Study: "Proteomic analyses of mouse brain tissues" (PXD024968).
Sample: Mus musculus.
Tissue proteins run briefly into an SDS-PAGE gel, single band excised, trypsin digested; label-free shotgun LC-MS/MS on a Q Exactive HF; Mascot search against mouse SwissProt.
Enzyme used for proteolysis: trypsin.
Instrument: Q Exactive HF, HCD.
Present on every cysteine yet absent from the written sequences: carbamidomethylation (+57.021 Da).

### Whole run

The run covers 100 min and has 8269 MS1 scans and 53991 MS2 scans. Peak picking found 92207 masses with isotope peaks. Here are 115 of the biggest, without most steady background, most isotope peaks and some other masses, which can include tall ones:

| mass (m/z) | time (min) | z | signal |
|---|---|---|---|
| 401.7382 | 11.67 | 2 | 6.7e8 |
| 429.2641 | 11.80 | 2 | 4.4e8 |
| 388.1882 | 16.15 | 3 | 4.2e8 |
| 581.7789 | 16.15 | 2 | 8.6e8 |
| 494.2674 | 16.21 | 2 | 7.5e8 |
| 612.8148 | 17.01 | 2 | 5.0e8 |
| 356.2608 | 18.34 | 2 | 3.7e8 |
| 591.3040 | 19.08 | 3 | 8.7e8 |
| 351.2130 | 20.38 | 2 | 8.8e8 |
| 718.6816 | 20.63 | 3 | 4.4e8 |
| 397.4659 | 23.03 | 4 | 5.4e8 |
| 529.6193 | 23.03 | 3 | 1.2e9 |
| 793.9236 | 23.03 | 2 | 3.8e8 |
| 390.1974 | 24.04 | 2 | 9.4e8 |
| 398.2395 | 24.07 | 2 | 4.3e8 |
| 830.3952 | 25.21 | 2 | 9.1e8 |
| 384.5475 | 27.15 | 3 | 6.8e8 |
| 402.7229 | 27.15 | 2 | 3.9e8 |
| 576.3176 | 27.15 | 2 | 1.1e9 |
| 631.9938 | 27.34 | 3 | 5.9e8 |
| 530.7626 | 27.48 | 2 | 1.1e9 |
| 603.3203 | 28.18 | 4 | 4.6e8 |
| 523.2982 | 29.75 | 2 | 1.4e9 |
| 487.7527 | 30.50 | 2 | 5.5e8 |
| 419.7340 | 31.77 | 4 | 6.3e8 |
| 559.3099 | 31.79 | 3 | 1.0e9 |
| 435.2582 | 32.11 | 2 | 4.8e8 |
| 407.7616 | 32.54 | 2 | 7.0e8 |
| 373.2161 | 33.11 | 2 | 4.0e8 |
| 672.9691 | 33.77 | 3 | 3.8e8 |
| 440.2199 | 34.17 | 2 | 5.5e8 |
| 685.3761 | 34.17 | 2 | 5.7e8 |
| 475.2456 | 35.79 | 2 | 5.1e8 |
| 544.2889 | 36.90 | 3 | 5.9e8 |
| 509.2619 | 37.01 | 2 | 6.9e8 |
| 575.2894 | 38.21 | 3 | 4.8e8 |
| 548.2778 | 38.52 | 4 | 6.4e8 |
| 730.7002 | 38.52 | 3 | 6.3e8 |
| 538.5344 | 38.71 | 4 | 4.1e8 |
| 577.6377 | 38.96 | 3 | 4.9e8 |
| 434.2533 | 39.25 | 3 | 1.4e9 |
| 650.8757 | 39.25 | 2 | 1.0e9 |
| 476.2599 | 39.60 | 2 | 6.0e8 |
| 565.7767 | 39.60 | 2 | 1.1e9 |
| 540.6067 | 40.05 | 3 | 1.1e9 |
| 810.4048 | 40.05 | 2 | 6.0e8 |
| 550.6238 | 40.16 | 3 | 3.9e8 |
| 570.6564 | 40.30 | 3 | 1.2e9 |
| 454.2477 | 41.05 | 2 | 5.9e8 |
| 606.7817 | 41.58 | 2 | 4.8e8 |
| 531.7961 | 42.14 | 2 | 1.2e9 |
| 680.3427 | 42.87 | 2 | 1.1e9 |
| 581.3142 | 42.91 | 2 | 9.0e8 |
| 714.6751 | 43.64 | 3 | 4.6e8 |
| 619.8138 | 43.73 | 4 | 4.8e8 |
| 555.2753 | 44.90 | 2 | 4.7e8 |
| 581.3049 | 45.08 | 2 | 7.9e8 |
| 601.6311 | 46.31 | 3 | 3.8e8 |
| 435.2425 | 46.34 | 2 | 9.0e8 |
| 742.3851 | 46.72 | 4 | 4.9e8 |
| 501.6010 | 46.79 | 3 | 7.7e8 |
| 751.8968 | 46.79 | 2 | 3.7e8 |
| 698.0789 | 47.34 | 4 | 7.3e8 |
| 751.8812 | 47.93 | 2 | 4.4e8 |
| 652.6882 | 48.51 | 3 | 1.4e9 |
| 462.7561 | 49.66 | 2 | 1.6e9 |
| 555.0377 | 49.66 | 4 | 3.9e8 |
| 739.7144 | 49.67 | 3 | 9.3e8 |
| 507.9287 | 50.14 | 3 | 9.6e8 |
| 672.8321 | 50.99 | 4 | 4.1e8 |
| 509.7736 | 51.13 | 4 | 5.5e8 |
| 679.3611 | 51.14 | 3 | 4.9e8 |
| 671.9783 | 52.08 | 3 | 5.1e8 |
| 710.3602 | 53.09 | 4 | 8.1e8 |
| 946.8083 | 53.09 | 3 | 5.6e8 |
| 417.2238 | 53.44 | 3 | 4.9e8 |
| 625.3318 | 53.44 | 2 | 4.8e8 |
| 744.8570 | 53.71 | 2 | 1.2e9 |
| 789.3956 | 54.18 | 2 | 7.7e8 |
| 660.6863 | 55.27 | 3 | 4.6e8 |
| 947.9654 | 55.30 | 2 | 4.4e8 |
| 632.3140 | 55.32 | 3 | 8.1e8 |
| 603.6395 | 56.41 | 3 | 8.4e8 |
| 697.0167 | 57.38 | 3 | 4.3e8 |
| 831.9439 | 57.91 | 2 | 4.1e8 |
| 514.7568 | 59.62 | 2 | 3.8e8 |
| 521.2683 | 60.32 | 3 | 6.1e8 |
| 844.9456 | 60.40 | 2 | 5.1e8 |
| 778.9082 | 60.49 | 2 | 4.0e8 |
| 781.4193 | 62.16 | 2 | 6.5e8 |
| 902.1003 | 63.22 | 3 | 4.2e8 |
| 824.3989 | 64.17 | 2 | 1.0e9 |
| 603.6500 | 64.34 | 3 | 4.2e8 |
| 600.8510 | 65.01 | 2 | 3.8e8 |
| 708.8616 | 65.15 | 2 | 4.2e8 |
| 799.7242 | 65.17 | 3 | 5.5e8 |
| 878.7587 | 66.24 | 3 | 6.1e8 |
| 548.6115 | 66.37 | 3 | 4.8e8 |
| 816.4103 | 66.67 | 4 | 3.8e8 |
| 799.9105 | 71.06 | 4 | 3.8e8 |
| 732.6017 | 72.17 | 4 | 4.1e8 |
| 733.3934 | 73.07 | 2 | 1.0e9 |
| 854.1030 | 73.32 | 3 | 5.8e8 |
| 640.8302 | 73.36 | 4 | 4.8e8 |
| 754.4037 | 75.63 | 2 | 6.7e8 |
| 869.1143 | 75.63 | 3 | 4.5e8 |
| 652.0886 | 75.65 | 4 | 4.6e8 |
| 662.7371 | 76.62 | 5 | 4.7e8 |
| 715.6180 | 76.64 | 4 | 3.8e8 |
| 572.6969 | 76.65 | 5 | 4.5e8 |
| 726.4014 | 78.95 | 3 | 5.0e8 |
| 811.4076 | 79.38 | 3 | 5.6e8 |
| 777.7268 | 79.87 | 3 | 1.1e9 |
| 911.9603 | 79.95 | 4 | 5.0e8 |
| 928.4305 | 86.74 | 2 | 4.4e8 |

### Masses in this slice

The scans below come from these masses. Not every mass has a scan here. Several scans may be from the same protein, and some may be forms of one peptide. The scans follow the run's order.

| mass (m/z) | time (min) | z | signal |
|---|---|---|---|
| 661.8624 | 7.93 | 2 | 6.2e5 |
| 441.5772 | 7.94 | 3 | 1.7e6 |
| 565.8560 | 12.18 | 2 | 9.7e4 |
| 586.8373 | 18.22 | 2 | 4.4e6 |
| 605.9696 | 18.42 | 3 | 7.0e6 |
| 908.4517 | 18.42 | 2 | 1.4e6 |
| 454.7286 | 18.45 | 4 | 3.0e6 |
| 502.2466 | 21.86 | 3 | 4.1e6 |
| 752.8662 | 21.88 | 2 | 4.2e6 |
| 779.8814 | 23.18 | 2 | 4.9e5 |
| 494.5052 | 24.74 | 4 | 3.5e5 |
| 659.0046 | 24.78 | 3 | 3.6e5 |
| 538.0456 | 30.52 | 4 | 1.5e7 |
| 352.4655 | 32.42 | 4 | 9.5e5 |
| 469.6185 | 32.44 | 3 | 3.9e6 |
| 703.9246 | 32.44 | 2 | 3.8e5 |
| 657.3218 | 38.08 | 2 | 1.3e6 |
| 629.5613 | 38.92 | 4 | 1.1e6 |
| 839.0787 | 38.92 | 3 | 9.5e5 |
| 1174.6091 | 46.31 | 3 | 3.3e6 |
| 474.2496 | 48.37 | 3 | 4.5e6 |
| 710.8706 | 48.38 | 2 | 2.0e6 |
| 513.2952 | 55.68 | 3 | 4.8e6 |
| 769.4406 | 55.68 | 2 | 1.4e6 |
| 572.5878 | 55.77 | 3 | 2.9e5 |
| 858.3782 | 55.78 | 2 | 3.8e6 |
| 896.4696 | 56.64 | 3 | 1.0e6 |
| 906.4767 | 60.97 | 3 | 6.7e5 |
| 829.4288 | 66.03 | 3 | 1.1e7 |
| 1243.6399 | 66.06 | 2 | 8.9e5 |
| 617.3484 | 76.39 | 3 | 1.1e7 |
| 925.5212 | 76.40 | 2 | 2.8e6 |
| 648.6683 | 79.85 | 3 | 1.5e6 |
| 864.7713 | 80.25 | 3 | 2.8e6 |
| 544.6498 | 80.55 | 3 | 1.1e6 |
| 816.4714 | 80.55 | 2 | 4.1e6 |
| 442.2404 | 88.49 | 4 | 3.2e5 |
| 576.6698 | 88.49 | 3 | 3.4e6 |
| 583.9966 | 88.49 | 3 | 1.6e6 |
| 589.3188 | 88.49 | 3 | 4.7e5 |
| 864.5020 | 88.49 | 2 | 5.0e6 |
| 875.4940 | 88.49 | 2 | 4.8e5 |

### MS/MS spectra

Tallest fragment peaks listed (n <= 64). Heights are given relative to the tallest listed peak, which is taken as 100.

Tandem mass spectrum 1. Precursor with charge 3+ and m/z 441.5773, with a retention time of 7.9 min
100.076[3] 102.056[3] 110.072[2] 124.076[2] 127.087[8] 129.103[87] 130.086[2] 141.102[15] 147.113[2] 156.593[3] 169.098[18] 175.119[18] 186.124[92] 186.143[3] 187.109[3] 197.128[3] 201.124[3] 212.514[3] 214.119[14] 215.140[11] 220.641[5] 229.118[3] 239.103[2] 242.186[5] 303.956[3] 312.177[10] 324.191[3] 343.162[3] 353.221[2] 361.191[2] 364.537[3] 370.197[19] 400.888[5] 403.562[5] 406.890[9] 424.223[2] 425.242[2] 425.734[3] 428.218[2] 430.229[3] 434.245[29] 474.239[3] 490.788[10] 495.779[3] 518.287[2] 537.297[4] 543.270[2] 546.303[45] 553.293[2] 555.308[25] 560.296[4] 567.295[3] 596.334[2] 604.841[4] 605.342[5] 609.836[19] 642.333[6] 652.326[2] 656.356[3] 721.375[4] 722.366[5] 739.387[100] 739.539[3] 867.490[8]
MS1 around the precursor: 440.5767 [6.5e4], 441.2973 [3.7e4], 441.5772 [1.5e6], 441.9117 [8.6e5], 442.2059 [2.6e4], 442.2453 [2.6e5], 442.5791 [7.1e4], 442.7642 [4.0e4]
Peak labels:
102.056 → immonium E
110.072 → immonium H
156.593 → y2++
175.119 → y1
186.124 → a2
201.124 → internal VE-CO
214.119 → b2
220.641 → y3++
229.118 → internal VE
242.186 → internal IK
312.177 → y2
343.162 → b3
361.191 → y6-H2O++
370.197 → y6++
403.562 → y10+++
425.242 → y7-H2O++
425.734 → y7-NH3++
428.218 → internal KPSD
434.245 → y7++
490.788 → y8++
546.303 → y9-H2O++
596.334 → y10-NH3++
604.841 → y10++
605.342 → y10++ 13C
642.333 → y5
721.375 → y6-H2O
722.366 → y6-NH3
739.387 → y6
867.490 → y7
Candidate: NVEIKPSDKHR
Certainty: 0.99

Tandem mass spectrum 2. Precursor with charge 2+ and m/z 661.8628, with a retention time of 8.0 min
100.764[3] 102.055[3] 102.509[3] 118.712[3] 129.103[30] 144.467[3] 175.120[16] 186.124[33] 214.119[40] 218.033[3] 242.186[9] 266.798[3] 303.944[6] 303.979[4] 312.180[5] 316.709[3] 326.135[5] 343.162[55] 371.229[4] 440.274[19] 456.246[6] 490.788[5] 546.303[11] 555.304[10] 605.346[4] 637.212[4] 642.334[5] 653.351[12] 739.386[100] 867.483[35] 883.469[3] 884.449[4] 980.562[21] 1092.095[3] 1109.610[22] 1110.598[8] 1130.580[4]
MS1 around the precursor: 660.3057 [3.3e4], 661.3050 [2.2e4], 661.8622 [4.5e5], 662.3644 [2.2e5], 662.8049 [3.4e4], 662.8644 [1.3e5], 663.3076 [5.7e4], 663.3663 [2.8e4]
Same neutral mass as scan 1, in a different charge state and at about the same time. Recurring here: that scan's b2, b3, y1, y2, y5, y6, y7 and y8++.
Peak labels:
102.055 → immonium E
175.120 → y1
186.124 → a2
214.119 → b2
242.186 → internal IK
312.180 → y2
326.135 → b3-NH3
343.162 → b3
371.229 → internal EIK
440.274 → y3
456.246 → b4
490.788 → y8++
546.303 → y9-H2O++
555.304 → y4
642.334 → y5
653.351 → precursor-NH3++
739.386 → y6
867.483 → y7
980.562 → y8
1109.610 → y9
Candidate: NVEIKPSDKHR
Certainty: 0.99

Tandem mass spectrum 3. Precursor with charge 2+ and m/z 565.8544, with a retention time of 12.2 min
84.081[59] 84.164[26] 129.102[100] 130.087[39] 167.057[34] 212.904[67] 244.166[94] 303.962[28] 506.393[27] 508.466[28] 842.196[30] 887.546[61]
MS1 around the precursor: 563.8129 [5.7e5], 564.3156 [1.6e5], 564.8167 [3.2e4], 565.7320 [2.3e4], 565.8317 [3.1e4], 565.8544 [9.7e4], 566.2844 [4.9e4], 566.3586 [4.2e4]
Peak labels:
84.081 → immonium K-NH3
129.102 → y1-H2O
130.087 → y1-NH3
244.166 → y2
887.546 → b8
Candidate: TPPRIPPKPK
Certainty: 0.60

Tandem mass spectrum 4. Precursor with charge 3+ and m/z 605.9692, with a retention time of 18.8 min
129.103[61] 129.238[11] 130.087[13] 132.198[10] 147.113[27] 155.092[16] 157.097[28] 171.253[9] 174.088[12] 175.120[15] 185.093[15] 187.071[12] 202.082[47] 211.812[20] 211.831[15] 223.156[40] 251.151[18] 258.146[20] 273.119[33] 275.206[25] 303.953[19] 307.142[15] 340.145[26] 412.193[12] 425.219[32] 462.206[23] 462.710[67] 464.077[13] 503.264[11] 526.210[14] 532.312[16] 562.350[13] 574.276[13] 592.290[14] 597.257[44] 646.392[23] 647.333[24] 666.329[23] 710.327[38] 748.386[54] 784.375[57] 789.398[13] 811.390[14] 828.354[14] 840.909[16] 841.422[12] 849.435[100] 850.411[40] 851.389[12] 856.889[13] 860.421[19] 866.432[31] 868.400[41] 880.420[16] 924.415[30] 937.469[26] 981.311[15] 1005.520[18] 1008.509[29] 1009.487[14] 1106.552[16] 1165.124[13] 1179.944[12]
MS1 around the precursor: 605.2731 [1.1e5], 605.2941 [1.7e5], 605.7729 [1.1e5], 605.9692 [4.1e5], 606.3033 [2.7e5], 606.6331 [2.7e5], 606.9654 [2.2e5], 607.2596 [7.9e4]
Peak labels:
129.103 → y1-H2O
130.087 → y1-NH3
147.113 → y1
258.146 → y2-H2O
340.145 → b3
425.219 → y7++
503.264 → y9++
526.210 → b5
532.312 → y4
597.257 → b6
647.333 → y5
710.327 → b7
748.386 → y6
811.390 → b8
849.435 → y7
868.400 → b9
1005.520 → y9
1106.552 → y10
Candidate: MAHEGALTGVTTDQKEK
Certainty: 0.99

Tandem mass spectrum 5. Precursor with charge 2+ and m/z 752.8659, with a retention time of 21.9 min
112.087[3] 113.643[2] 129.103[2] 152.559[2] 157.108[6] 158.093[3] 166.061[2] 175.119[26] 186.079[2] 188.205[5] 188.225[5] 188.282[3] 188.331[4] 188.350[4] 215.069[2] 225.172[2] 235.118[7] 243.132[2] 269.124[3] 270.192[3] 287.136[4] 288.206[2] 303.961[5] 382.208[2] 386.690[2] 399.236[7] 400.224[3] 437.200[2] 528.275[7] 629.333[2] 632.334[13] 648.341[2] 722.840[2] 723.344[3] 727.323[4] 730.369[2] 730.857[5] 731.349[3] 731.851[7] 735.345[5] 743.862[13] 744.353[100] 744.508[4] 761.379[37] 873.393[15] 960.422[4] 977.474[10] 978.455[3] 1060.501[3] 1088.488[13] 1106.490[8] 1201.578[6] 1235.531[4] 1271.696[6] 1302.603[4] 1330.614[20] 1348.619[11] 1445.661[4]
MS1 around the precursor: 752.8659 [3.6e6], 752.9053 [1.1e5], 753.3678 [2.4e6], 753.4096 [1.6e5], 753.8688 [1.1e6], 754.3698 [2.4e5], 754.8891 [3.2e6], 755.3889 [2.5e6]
Peak labels:
112.087 → immonium R-NH3
157.108 → y1-H2O
158.093 → y1-NH3
175.119 → y1
243.132 → internal LE
270.192 → b2
287.136 → y2-NH3
382.208 → b3-NH3
399.236 → b3
400.224 → y3-NH3
437.200 → b7++
528.275 → b4
629.333 → b5
632.334 → y5
727.323 → b6-NH3
743.862 → precursor-H2O++
744.353 → b6
761.379 → y6
873.393 → b7
960.422 → b8
1088.488 → b9
1106.490 → y9
1201.578 → b10
1235.531 → y10
1330.614 → b11
1348.619 → y11
Candidate: RLEETDESQLER
Certainty: 0.99

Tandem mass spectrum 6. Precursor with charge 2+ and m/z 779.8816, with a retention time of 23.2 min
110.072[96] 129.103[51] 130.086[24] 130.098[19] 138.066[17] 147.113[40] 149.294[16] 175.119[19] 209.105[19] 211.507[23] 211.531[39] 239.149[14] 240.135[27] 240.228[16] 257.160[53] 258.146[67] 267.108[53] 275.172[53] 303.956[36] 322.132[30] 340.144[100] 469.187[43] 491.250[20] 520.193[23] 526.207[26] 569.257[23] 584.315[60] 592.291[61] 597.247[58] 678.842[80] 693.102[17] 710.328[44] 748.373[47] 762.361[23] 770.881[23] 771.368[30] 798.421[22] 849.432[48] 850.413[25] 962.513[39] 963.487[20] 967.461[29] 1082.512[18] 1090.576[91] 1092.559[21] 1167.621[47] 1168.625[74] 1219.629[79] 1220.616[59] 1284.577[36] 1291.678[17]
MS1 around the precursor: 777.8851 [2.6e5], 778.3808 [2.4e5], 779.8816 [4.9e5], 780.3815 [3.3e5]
Relative to scan 4, the neutral mass is about 257.14 Da lighter. Shared peaks include that scan's b3, b5, b6, b7 and y1. Moved by the same mass: scan 4's y4 to 275.172 (y2 here), y6 to 491.250 (y4 here), y7 to 592.291 (y5 here), y9 to 748.373 (y7 here), y10 to 849.432 (y8 here).
Peak labels:
110.072 → immonium H
129.103 → y1-H2O
130.086 → y1-NH3
147.113 → y1
209.105 → internal AH
257.160 → y2-H2O
258.146 → y2-NH3
267.108 → internal HE
275.172 → y2
322.132 → b3-H2O
340.144 → b3
469.187 → b4
491.250 → y4
526.207 → b5
592.291 → y5
597.247 → b6
678.842 → y13++
710.328 → b7
748.373 → y7
770.881 → precursor-H2O++
771.368 → precursor-NH3++
849.432 → y8
962.513 → y9
967.461 → b10
1090.576 → y11
1219.629 → y12
1284.577 → b13
Candidate: MAHEGALTGVTTDQK
Certainty: 0.99

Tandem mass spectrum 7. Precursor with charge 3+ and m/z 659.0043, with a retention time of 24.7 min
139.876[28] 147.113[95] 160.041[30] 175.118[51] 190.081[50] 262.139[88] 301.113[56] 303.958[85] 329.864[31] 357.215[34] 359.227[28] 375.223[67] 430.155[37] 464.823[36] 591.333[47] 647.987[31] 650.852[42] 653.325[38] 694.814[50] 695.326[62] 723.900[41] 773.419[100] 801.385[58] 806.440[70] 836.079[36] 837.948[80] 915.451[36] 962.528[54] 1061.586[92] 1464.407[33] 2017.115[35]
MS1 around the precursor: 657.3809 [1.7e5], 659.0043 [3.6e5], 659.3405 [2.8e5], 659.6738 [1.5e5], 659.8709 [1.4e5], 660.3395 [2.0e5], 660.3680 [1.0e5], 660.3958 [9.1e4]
Peak labels:
147.113 → y1
262.139 → y2
301.113 → b3
357.215 → y3-H2O
375.223 → y3
430.155 → b4
591.333 → y10++
650.852 → y11-H2O++
653.325 → precursor-NH3+++
694.814 → b12++
773.419 → y13++
837.948 → y14++
Candidate: DGQEVQHSDRVHIVIDK
Certainty: 0.99

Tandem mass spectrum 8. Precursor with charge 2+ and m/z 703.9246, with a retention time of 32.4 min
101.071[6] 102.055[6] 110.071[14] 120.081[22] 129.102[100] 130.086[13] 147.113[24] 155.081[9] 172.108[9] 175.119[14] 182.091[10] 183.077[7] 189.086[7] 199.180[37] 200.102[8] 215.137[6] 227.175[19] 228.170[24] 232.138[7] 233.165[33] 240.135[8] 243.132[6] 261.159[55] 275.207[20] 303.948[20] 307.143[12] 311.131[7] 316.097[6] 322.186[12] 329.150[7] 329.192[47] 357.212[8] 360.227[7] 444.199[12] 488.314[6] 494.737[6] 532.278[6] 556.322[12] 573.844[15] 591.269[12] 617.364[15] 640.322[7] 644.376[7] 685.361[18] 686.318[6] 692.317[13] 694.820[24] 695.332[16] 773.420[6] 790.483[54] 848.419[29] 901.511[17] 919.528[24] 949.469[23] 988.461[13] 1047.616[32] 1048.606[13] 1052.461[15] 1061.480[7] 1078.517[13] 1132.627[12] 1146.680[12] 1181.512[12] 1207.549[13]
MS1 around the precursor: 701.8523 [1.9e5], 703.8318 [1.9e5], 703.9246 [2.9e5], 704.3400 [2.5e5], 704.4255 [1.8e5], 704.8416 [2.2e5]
Peak labels:
102.055 → immonium E
120.081 → immonium F
129.102 → y1-H2O
130.086 → y1-NH3
147.113 → y1
233.165 → a2
261.159 → b2
275.207 → y2
357.212 → internal VKE
360.227 → b3
488.314 → b4
573.844 → y10++
617.364 → b5
644.376 → internal PATFVK
790.483 → y7
901.511 → y8-H2O
919.528 → y8
1047.616 → y9
1132.627 → b10
1146.680 → y10
Candidate: LFVKEPATFVKK
Certainty: 0.99

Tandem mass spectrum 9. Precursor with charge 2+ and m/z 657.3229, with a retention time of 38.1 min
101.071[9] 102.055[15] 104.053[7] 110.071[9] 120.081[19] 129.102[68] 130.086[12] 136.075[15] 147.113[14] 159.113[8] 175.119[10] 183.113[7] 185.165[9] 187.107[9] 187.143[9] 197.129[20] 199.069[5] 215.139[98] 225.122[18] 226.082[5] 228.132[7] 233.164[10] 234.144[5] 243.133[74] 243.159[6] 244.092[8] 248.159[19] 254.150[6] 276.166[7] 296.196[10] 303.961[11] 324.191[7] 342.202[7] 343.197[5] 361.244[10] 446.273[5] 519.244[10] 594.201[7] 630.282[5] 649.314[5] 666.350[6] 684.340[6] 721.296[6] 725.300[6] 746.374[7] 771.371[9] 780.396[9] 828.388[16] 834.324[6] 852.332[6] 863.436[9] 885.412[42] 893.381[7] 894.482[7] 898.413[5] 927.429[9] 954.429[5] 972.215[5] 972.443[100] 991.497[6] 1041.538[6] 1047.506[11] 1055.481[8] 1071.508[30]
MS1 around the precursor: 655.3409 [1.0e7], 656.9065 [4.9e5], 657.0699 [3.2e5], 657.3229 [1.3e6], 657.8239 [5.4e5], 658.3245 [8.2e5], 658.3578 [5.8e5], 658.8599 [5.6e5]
Peak labels:
102.055 → a1
129.102 → y1-H2O
130.086 → y1-NH3
136.075 → immonium Y
147.113 → y1
159.113 → internal VS-CO
187.107 → internal VS
215.139 → a2
225.122 → b2-H2O
243.133 → b2
248.159 → y2
324.191 → b3-H2O
342.202 → b3
361.244 → y3
684.340 → y5
771.371 → y6
828.388 → y7
885.412 → y8
954.429 → y9-H2O
972.443 → y9
1071.508 → y10
Candidate: ELVSGGSCYITK
Certainty: 0.99

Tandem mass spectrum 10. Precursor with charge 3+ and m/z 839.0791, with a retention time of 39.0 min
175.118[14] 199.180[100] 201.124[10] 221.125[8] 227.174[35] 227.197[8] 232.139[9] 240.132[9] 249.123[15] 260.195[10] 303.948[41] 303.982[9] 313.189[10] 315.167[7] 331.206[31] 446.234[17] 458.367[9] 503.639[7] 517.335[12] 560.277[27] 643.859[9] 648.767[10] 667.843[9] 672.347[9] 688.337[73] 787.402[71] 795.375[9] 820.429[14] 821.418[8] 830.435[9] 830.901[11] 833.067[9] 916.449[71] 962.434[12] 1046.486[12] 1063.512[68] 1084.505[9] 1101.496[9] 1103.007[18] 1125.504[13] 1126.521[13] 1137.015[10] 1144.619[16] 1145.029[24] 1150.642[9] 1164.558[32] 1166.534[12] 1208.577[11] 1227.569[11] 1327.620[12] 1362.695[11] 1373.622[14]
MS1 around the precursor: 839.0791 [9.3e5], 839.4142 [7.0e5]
Peak labels:
175.118 → y1
199.180 → a2
201.124 → internal IS
221.125 → internal TF-CO
227.174 → b2
232.139 → y2
249.123 → internal TF
331.206 → y3
446.234 → y4
560.277 → y5
688.337 → y6
787.402 → y7
833.067 → precursor-H2O+++
916.449 → y8
1046.486 → y9-NH3
1063.512 → y9
1084.505 → b19-NH3++
1145.029 → y20++
1164.558 → y10
1327.620 → y11
Candidate: IISTEKKDSGEYTFEVQNDVGR
Certainty: 0.99

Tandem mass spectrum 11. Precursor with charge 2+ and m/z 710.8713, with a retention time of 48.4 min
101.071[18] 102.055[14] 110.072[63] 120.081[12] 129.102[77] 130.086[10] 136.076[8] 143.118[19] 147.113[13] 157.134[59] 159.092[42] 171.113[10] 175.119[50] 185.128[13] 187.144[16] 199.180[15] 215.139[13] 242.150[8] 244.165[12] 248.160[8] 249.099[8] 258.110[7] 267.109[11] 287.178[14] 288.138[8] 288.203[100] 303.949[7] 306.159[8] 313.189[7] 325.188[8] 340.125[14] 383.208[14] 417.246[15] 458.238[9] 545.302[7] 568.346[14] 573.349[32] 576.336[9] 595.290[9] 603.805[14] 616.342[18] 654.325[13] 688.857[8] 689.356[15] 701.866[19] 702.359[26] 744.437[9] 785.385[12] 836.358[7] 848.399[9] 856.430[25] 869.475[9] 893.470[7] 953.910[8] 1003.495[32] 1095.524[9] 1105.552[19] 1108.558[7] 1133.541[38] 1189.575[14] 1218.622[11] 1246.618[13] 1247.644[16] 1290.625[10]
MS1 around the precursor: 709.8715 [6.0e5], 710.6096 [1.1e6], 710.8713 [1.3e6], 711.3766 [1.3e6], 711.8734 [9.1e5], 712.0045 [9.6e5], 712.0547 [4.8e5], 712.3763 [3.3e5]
Peak labels:
102.055 → immonium E
120.081 → immonium F
159.092 → immonium W
175.119 → y1
187.144 → a2
215.139 → b2
288.203 → y2
383.208 → b3-H2O
417.246 → y3
573.349 → y4
595.290 → y9-NH3++
603.805 → y9++
654.325 → y10++
701.866 → precursor-H2O++
702.359 → precursor-NH3++
785.385 → y6-NH3
848.399 → b7
856.430 → y7-NH3
1003.495 → y8-NH3
1133.541 → b9
1189.575 → y9-NH3
1218.622 → a10
1246.618 → b10
1290.625 → y10-NH3
Candidate: ITWFANDRELR
Certainty: 0.99

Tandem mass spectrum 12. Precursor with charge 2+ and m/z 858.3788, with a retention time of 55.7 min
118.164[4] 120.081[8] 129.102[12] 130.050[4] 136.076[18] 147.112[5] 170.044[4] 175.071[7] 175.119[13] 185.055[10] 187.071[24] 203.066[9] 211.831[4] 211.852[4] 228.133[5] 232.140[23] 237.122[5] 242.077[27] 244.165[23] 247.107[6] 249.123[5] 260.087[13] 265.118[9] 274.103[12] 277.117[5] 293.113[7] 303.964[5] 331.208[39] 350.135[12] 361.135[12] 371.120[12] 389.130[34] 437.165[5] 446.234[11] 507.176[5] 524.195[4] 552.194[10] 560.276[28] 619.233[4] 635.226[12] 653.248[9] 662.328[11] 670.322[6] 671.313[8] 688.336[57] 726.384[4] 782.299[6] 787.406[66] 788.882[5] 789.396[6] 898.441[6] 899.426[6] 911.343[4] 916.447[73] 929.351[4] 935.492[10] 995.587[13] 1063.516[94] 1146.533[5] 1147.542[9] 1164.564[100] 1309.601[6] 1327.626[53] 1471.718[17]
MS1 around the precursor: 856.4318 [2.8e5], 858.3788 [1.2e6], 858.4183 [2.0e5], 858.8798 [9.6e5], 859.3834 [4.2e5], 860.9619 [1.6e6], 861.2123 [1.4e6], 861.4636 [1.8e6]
Relative to scan 10, this peptide measures about 799.47 Da lighter. Recurring here: that scan's y4, y5, y6, y7, y8, y9, y10 and y11.
Peak labels:
120.081 → immonium F
136.076 → immonium Y
175.071 → a2
175.119 → y1
185.055 → b2-H2O
187.071 → internal GE
203.066 → b2
228.133 → internal VQ
232.140 → y2
237.122 → internal YT-CO
242.077 → b3-H2O
247.107 → internal YT-H2O
249.123 → internal TF
260.087 → b3
265.118 → internal YT
274.103 → internal SGE
277.117 → internal FE
293.113 → internal EY
331.208 → y3
350.135 → internal GEY
361.135 → a4
371.120 → b4-H2O
389.130 → b4
437.165 → internal SGEY
446.234 → y4
524.195 → a5
552.194 → b5
560.276 → y5
635.226 → b6-H2O
670.322 → y6-H2O
671.313 → y6-NH3
688.336 → y6
782.299 → b7-H2O
787.406 → y7
898.441 → y8-H2O
899.426 → y8-NH3
911.343 → b8-H2O
916.447 → y8
929.351 → b8
1063.516 → y9
1147.542 → y10-NH3
1164.564 → y10
1327.626 → y11
Candidate: DSGEYTFEVQNDVGR
Certainty: 0.99

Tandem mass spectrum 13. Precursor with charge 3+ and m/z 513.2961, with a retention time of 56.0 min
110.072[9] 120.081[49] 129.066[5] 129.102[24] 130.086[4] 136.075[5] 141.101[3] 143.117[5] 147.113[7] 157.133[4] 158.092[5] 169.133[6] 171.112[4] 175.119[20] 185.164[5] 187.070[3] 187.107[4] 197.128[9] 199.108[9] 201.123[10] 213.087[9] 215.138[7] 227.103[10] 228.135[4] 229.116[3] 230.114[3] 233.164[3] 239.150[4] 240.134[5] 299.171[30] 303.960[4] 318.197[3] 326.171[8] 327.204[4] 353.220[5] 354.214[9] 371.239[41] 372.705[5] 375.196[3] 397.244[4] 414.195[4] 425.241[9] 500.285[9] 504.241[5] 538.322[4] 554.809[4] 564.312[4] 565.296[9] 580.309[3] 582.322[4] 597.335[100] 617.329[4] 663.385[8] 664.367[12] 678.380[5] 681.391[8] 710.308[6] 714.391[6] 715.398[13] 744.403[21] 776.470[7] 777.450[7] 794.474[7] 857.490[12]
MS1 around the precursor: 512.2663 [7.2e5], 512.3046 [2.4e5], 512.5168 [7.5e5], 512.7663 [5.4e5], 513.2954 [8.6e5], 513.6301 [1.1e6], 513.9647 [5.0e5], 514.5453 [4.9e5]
Peak labels:
120.081 → b2-H2O++
158.092 → y1-NH3
169.133 → internal PV-CO
175.119 → y1
197.128 → internal PV
199.108 → internal PE-CO
201.123 → internal DI-CO
213.087 → internal PD
227.103 → internal PE
229.116 → internal DI
239.150 → b2-H2O
240.134 → b2-NH3
299.171 → y5++
326.171 → internal PDI
354.214 → b3
371.239 → y3
372.705 → y6++
425.241 → internal PDIV
500.285 → y4
538.322 → internal PDIVL
564.312 → b5-H2O
565.296 → b5-NH3
580.309 → y5-NH3
582.322 → b5
597.335 → y5
663.385 → b6-H2O
664.367 → b6-NH3
681.391 → b6
744.403 → y6
776.470 → b7-H2O
777.450 → b7-NH3
794.474 → b7
857.490 → y7
Candidate: QKPDIVLFPEPVR
Certainty: 0.99

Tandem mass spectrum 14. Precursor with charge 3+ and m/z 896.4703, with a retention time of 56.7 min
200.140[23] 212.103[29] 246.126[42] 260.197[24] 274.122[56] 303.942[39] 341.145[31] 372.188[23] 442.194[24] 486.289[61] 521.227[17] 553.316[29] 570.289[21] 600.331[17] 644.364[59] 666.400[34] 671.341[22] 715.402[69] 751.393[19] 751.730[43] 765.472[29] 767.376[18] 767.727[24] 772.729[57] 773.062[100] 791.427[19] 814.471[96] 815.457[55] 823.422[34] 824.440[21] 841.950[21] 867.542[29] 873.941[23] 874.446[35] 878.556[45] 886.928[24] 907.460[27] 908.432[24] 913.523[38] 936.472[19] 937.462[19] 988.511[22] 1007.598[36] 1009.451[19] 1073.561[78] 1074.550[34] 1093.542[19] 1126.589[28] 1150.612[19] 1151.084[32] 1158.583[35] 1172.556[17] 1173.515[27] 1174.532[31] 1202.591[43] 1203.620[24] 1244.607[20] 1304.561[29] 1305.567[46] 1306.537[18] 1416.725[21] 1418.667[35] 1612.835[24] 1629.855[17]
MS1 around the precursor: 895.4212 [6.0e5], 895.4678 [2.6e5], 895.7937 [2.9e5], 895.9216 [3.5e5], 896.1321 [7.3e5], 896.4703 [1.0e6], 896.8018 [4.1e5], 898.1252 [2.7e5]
Peak labels:
200.140 → b2
260.197 → y2
486.289 → y4
600.331 → b6
644.364 → y6
715.402 → y7
814.471 → y8
886.928 → b16++
913.523 → y9
936.472 → b17++
1073.561 → b10
1202.591 → y11
1416.725 → y13
1612.835 → b15
Candidate: AKSVDVTEKDPVTLECVVAGTPELK via the M+2 peak
Certainty: 0.99

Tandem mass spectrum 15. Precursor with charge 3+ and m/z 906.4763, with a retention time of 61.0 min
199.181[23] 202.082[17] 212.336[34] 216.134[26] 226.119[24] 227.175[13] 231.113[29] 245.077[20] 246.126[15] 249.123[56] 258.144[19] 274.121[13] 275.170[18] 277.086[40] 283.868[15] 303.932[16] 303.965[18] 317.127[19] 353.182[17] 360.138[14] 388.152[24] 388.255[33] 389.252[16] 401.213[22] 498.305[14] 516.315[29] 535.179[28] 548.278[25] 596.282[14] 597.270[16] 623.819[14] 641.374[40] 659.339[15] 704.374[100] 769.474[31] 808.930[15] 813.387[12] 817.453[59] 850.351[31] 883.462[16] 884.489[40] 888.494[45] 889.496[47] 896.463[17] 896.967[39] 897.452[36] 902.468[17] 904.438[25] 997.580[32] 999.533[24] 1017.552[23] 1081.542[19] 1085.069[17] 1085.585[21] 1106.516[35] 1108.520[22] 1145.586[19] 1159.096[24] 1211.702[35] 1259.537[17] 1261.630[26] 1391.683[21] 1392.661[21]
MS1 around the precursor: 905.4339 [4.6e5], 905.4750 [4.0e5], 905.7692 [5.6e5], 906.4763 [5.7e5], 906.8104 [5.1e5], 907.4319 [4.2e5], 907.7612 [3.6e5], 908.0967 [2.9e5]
Peak labels:
389.252 → y3-H2O
401.213 → b4
548.278 → b5
641.374 → y5
769.474 → y6
884.489 → y7
904.438 → b9
997.580 → y8
1085.069 → y19++
1211.702 → y10
Candidate: ASNKFGADICQAELTIIDKPHFIK via the M+1 peak
Certainty: 0.90

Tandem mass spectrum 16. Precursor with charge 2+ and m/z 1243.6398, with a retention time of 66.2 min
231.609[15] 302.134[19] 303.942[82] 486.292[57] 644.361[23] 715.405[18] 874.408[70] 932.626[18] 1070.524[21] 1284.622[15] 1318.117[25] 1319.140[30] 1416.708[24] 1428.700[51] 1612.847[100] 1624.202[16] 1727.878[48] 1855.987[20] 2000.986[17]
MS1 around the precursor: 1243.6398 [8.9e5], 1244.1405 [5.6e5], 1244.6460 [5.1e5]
Peak labels:
302.134 → b3
486.292 → y4
644.361 → y6
715.405 → y7
874.408 → b8
1070.524 → b10
1612.847 → y15
1727.878 → y16
1855.987 → y17
2000.986 → b19
Candidate: SVDVTEKDPVTLECVVAGTPELK
Certainty: 0.90

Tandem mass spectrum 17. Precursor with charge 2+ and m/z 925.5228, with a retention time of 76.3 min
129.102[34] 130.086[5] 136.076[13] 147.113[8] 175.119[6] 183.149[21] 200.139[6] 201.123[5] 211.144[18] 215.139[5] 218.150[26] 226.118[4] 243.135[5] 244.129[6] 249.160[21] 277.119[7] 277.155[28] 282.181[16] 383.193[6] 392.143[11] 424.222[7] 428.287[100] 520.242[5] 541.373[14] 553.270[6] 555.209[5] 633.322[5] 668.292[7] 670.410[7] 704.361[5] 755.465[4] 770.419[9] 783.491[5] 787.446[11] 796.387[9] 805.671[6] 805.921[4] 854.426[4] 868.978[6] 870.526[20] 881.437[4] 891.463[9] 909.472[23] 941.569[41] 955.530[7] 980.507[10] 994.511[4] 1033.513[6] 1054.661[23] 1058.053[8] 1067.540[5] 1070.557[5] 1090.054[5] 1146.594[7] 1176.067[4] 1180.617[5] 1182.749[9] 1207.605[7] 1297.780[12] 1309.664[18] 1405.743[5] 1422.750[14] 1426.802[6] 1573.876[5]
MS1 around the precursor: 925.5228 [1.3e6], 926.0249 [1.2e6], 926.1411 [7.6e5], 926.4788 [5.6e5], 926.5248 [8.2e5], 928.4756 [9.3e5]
Peak labels:
129.102 → y1-H2O
130.086 → y1-NH3
136.076 → immonium Y
147.113 → y1
183.149 → internal IP-CO
200.139 → y2-H2O
201.123 → y2-NH3
211.144 → internal IP
215.139 → internal LE-CO
218.150 → y2
243.135 → internal LE
244.129 → internal DK
249.160 → a2
277.119 → internal FE
277.155 → b2
282.181 → internal PLA
392.143 → internal FED
424.222 → b3
428.287 → y4
520.242 → internal FEDK
541.373 → y5
553.270 → b4
555.209 → internal YFED
668.292 → b5
670.410 → y6
783.491 → y7
787.446 → y14++
796.387 → b6
868.978 → y15++
870.526 → y8
891.463 → b7-H2O
909.472 → b7
941.569 → y9
980.507 → b8
1054.661 → y10
1067.540 → b9
1180.617 → b10
1182.749 → y11
1297.780 → y12
1309.664 → b11
1405.743 → b12-NH3
1422.750 → b12
1426.802 → y13
1573.876 → y14
Candidate: IYFEDKIASLEIPLAK
Certainty: 0.99

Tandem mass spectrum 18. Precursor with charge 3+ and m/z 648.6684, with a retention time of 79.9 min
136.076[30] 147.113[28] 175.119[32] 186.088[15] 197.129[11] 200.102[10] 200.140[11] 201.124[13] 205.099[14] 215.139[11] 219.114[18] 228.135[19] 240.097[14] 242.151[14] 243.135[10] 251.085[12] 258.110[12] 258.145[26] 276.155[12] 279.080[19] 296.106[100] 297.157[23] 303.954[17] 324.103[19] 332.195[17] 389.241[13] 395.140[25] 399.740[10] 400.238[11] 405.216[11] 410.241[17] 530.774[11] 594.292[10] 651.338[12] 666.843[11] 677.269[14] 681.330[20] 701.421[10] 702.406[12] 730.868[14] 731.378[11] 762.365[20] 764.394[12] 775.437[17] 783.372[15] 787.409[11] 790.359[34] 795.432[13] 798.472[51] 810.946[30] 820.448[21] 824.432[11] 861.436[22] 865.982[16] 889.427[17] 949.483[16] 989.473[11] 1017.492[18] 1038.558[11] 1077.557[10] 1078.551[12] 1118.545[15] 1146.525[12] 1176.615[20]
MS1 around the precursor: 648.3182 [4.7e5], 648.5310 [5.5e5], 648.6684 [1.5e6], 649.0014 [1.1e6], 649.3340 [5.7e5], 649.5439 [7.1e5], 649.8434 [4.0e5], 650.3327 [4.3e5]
Peak labels:
136.076 → immonium Y
147.113 → y1
258.145 → y2-H2O
276.155 → y2
296.106 → a2
297.157 → internal PAQ
324.103 → b2
332.195 → internal AFL
389.241 → y3
395.140 → b3
399.740 → y7++
410.241 → internal PAQI
530.774 → y9-NH3++
701.421 → y6
775.437 → y13++
798.472 → y7
810.946 → y14++
949.483 → y8
1077.557 → y9
1078.551 → y9 13C
1146.525 → b9
1176.615 → y10
Candidate: CYAFLLVQEPAQIIEK with a sodium ion in place of a proton (+21.982 Da) (unlocalised)
Certainty: 0.90

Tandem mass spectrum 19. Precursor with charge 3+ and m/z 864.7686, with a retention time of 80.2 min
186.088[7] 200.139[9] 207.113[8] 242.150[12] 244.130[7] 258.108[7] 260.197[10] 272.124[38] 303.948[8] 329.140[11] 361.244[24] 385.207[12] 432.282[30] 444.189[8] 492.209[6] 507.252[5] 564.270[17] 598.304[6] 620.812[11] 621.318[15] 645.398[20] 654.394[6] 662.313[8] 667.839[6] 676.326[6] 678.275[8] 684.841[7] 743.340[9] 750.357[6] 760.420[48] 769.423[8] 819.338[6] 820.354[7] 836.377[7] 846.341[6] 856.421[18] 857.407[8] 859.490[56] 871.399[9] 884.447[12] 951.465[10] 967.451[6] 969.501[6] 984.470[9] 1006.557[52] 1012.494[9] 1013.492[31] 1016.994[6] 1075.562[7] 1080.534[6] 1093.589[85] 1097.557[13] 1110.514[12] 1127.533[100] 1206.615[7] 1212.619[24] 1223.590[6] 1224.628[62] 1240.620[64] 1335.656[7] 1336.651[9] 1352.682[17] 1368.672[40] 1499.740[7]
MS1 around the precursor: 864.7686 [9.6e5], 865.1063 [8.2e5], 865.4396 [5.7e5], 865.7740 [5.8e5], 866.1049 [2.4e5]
Peak labels:
242.150 → internal LQ
244.130 → a3
260.197 → y2
272.124 → b3
361.244 → y3
385.207 → b4
432.282 → y4
507.252 → b9++
564.270 → b10++
620.812 → b11++
621.318 → b11++ 13C
645.398 → y6
654.394 → b6
667.839 → y12-H2O++
676.326 → b12-NH3++
684.841 → b12++
750.357 → b13++
760.420 → y7
769.423 → b7
859.490 → y8
884.447 → b8
1006.557 → y9
1013.492 → b9
1093.589 → y10
1110.514 → b10-NH3
1127.533 → b10
1206.615 → y11-H2O
1212.619 → a11
1223.590 → b22++
1224.628 → y11
1240.620 → b11
1335.656 → y12-NH3
1336.651 → y12-NH3 13C
1352.682 → y12
1368.672 → b12
Candidate: DGVLLRDDENLQMSFVDNVATLK
Certainty: 0.99

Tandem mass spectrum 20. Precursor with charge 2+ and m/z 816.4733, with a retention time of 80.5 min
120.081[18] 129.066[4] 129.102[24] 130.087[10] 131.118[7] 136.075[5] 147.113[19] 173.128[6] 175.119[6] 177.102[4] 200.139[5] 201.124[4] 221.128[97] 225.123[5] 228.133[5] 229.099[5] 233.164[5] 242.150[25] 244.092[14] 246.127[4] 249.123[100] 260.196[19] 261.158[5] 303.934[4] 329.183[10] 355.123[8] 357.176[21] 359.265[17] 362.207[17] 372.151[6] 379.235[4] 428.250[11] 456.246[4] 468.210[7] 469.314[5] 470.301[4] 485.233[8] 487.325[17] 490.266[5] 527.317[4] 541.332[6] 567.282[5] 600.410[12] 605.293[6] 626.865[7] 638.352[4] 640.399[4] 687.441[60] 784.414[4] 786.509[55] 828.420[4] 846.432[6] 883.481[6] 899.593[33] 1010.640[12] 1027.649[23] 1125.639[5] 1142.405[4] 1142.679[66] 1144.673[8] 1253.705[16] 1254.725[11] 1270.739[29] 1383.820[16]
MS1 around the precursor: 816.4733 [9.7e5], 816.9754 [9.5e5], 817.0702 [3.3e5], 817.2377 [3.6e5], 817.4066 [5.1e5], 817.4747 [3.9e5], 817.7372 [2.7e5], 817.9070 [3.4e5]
Peak labels:
120.081 → immonium F
129.102 → y1-H2O
130.087 → y1-NH3
147.113 → y1
173.128 → internal SL-CO
200.139 → internal QV-CO
201.124 → internal SL
221.128 → a2
228.133 → internal QV
233.164 → internal FL-CO
242.150 → internal LQ
244.092 → internal QD
249.123 → b2
260.196 → y2
261.158 → internal FL
329.183 → internal SLQ
357.176 → internal LQD
359.265 → y3
362.207 → b3
372.151 → internal QDQ
428.250 → internal QLVS
456.246 → internal DQLV
469.314 → y4-H2O
470.301 → y4-NH3
485.233 → internal LQDQ
487.325 → y4
490.266 → b4
600.410 → y5
605.293 → b5
626.865 → y11-H2O++
687.441 → y6
786.509 → y7
828.420 → b7-H2O
846.432 → b7
899.593 → y8
1027.649 → y9
1142.679 → y10
1253.705 → y11-NH3
1270.739 → y11
1383.820 → y12
Candidate: TFLQDQLVSLQVLK
Certainty: 0.99

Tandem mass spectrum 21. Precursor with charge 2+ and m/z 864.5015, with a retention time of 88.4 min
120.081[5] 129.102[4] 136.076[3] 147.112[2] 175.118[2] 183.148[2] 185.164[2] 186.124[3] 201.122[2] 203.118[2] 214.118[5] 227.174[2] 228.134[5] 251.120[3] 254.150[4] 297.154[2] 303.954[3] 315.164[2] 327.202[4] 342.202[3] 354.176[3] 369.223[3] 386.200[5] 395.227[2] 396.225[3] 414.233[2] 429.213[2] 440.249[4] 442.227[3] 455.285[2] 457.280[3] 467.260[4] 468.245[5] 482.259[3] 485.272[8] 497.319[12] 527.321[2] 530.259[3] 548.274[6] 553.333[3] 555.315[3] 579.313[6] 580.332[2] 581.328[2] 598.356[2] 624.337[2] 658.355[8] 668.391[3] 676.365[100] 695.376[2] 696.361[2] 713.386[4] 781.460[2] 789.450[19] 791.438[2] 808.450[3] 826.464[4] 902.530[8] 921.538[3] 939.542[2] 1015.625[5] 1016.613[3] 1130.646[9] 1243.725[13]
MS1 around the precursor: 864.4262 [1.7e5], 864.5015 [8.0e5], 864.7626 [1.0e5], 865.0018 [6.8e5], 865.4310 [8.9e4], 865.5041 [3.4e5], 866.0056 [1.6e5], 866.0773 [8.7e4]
Peak labels:
120.081 → immonium F
129.102 → y1-H2O
147.112 → y1
186.124 → internal NV-CO
201.122 → internal SI
214.118 → internal NV
227.174 → internal LI
228.134 → internal IN
254.150 → b3-H2O
297.154 → internal SIN-H2O
315.164 → internal SIN
327.202 → internal INV
342.202 → internal LDL
386.200 → b4
395.227 → y3
414.233 → internal SINV
429.213 → internal PPSF
442.227 → internal NVLD
455.285 → internal LDLI
467.260 → b5-H2O
468.245 → b5-NH3
482.259 → y4
485.272 → b5
530.259 → internal PPSFT
579.313 → y5
581.328 → b6-NH3
598.356 → b6
658.355 → y6-H2O
676.365 → y6
695.376 → b7-H2O
696.361 → b7-NH3
713.386 → b7
789.450 → y7
808.450 → b8-H2O
826.464 → b8
902.530 → y8
921.538 → b9-H2O
939.542 → b9
1015.625 → y9
1130.646 → y10
1243.725 → y11
Candidate: ASINVLDLIIPPSFTK
Certainty: 0.99

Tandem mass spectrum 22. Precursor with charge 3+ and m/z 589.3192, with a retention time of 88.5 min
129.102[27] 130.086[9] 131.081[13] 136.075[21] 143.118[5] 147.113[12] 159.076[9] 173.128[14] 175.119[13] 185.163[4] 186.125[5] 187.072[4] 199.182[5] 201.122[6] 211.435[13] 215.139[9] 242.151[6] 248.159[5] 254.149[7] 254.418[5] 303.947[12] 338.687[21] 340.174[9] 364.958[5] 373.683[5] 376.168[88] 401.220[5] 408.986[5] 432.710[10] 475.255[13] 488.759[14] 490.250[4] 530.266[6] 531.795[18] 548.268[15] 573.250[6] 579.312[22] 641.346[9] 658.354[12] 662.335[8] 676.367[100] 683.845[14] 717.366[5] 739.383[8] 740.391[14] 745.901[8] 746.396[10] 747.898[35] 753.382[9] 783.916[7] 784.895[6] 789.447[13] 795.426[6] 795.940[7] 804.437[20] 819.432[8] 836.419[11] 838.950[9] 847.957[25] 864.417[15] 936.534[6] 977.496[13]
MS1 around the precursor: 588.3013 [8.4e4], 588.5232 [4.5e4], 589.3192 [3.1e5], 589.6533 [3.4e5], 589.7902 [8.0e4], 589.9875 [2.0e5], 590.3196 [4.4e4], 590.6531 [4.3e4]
Compared with scan 21, the neutral mass is about 37.95 Da heavier. The peaks in common include that scan's y1, y5, y6 and y7. Moved by the same mass: scan 21's b8 to 864.417, b9 to 977.496.
Peak labels:
129.102 → y1-H2O
130.086 → y1-NH3
131.081 → a2
147.113 → y1
159.076 → b2
173.128 → internal SI-CO
201.122 → internal SI
248.159 → y2
254.149 → b3-H2O
338.687 → y6++
579.312 → y5
641.346 → y11++
658.354 → y6-H2O
676.367 → y6
739.383 → y13-NH3++
747.898 → y13++
789.447 → y7
795.426 → y14-H2O++
804.437 → y14++
836.419 → a8
838.950 → y15-H2O++
847.957 → y15++
864.417 → b8
977.496 → b9
Candidate: ASINVLDLIIPPSFTK plus a calcium ion in place of two protons (+37.947 Da), site not determined
Certainty: 0.90

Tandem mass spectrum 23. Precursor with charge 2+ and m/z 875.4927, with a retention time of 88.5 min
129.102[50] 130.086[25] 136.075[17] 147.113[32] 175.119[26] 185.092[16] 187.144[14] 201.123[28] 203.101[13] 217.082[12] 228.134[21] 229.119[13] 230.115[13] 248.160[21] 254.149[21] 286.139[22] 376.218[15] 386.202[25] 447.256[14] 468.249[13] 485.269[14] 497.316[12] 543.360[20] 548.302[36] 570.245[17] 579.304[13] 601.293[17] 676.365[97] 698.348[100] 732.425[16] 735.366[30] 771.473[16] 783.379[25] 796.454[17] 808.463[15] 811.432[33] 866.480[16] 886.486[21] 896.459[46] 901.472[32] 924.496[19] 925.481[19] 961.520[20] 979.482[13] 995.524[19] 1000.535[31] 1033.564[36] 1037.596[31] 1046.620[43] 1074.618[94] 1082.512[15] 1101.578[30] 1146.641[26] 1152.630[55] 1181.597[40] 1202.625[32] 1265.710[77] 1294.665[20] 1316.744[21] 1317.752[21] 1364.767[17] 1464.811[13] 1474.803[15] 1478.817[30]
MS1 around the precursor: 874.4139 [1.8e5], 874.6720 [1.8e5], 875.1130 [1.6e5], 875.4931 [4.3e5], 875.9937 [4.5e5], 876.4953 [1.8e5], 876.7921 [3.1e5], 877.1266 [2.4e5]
Compared with scan 21, the neutral mass is about 21.98 Da heavier. Recurring here: that scan's b4, b5, y1, y5 and y6. Shifted by that mass: scan 21's b7 to 735.366, b9 to 961.520, y10 to 1152.630, y11 to 1265.710.
Peak labels:
129.102 → y1-H2O
130.086 → y1-NH3
147.113 → y1
248.160 → y2
254.149 → b3-H2O
386.202 → b4
468.249 → b5-NH3
485.269 → b5
579.304 → y5
676.365 → y6
735.366 → b7
796.454 → y14++
866.480 → precursor-H2O++
961.520 → b9
1046.620 → a10
1074.618 → b10
1152.630 → y10
1265.710 → y11
1364.767 → y12
1478.817 → y13
Candidate: ASINVLDLIIPPSFTK + a sodium ion in place of a proton (+21.982 Da) (site open)
Certainty: 0.90

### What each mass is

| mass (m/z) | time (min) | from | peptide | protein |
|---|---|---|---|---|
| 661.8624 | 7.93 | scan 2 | NVEIKPSDKHR | Ttn |
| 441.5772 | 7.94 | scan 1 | NVEIKPSDKHR | Ttn |
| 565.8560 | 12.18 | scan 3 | TPPRIPPKPK (uncertain) | Ttn, if the peptide is right |
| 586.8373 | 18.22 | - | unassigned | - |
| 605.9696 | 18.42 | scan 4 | MAHEGALTGVTTDQKEK | Ttn |
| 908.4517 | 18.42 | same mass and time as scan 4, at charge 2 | MAHEGALTGVTTDQKEK | Ttn |
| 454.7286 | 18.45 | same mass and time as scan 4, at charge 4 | MAHEGALTGVTTDQKEK | Ttn |
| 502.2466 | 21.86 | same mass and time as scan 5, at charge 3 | RLEETDESQLER | Ttn |
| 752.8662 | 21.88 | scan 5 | RLEETDESQLER | Ttn |
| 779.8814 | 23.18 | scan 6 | MAHEGALTGVTTDQK | Ttn |
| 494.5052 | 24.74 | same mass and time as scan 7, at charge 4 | DGQEVQHSDRVHIVIDK | Ttn |
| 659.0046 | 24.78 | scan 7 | DGQEVQHSDRVHIVIDK | Ttn |
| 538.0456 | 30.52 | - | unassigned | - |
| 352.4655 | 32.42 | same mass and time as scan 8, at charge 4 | LFVKEPATFVKK | Ttn |
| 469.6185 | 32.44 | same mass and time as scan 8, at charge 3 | LFVKEPATFVKK | Ttn |
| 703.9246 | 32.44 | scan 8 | LFVKEPATFVKK | Ttn |
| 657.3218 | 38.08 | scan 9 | ELVSGGSCYITK | Ttn |
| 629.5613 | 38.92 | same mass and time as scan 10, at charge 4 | IISTEKKDSGEYTFEVQNDVGR | Ttn |
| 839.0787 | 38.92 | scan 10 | IISTEKKDSGEYTFEVQNDVGR | Ttn |
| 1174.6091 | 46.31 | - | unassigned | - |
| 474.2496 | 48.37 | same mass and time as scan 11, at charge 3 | ITWFANDRELR | Ttn |
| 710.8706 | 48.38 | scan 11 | ITWFANDRELR | Ttn |
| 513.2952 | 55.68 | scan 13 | QKPDIVLFPEPVR | Ttn |
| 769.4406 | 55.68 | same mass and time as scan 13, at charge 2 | QKPDIVLFPEPVR | Ttn |
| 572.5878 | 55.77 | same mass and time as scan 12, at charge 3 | DSGEYTFEVQNDVGR | Ttn |
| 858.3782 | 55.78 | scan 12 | DSGEYTFEVQNDVGR | Ttn |
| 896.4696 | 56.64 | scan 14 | AKSVDVTEKDPVTLECVVAGTPELK via the M+2 peak | Ttn |
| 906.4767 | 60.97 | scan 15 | ASNKFGADICQAELTIIDKPHFIK via the M+1 peak | Ttn |
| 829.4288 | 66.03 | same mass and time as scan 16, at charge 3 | SVDVTEKDPVTLECVVAGTPELK | Ttn |
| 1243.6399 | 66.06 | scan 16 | SVDVTEKDPVTLECVVAGTPELK | Ttn |
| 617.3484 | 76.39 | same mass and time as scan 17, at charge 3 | IYFEDKIASLEIPLAK | Ttn |
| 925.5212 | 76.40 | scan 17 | IYFEDKIASLEIPLAK | Ttn |
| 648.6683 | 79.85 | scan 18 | CYAFLLVQEPAQIIEK and a sodium ion in place of a proton (+21.982 Da), position not fixed by the fragments | Ttn |
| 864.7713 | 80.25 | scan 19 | DGVLLRDDENLQMSFVDNVATLK | Ttn |
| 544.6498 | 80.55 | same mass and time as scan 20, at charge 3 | TFLQDQLVSLQVLK | Ttn |
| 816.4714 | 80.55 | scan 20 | TFLQDQLVSLQVLK | Ttn |
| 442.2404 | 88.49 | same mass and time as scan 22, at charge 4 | ASINVLDLIIPPSFTK with a calcium ion in place of two protons (+37.947 Da) (unlocalised) | Ttn |
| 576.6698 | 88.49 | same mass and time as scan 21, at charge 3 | ASINVLDLIIPPSFTK | Ttn |
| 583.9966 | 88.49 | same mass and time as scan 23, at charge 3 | ASINVLDLIIPPSFTK with a sodium ion in place of a proton (+21.982 Da); the site is not settled | Ttn |
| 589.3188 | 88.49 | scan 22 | ASINVLDLIIPPSFTK plus a calcium ion in place of two protons (+37.947 Da), site not determined | Ttn |
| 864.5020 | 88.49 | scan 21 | ASINVLDLIIPPSFTK | Ttn |
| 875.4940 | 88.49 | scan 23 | ASINVLDLIIPPSFTK with a sodium ion in place of a proton (+21.982 Da) (unlocalised) | Ttn |

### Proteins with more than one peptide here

- Scans 1, 2, 4, 5, 6, 7, 8, 9, 10, 11, 12, 13, 14, 15, 16, 17, 18, 19, 20, 21, 22 and 23: 19 peptides of Titin (Ttn, A2ASS6). These scans cover residues 1448-1459, 1828-1857, 2397-2413, 2837-2847, 4513-4536, 4580-4595, 5133-5144, 5219-5229, 5329-5342, 5526-5547, 5552-5567, 6019-6059, 6868-6879 and 7099-7121 of its 35213 residues. Scan 3 may belong here too.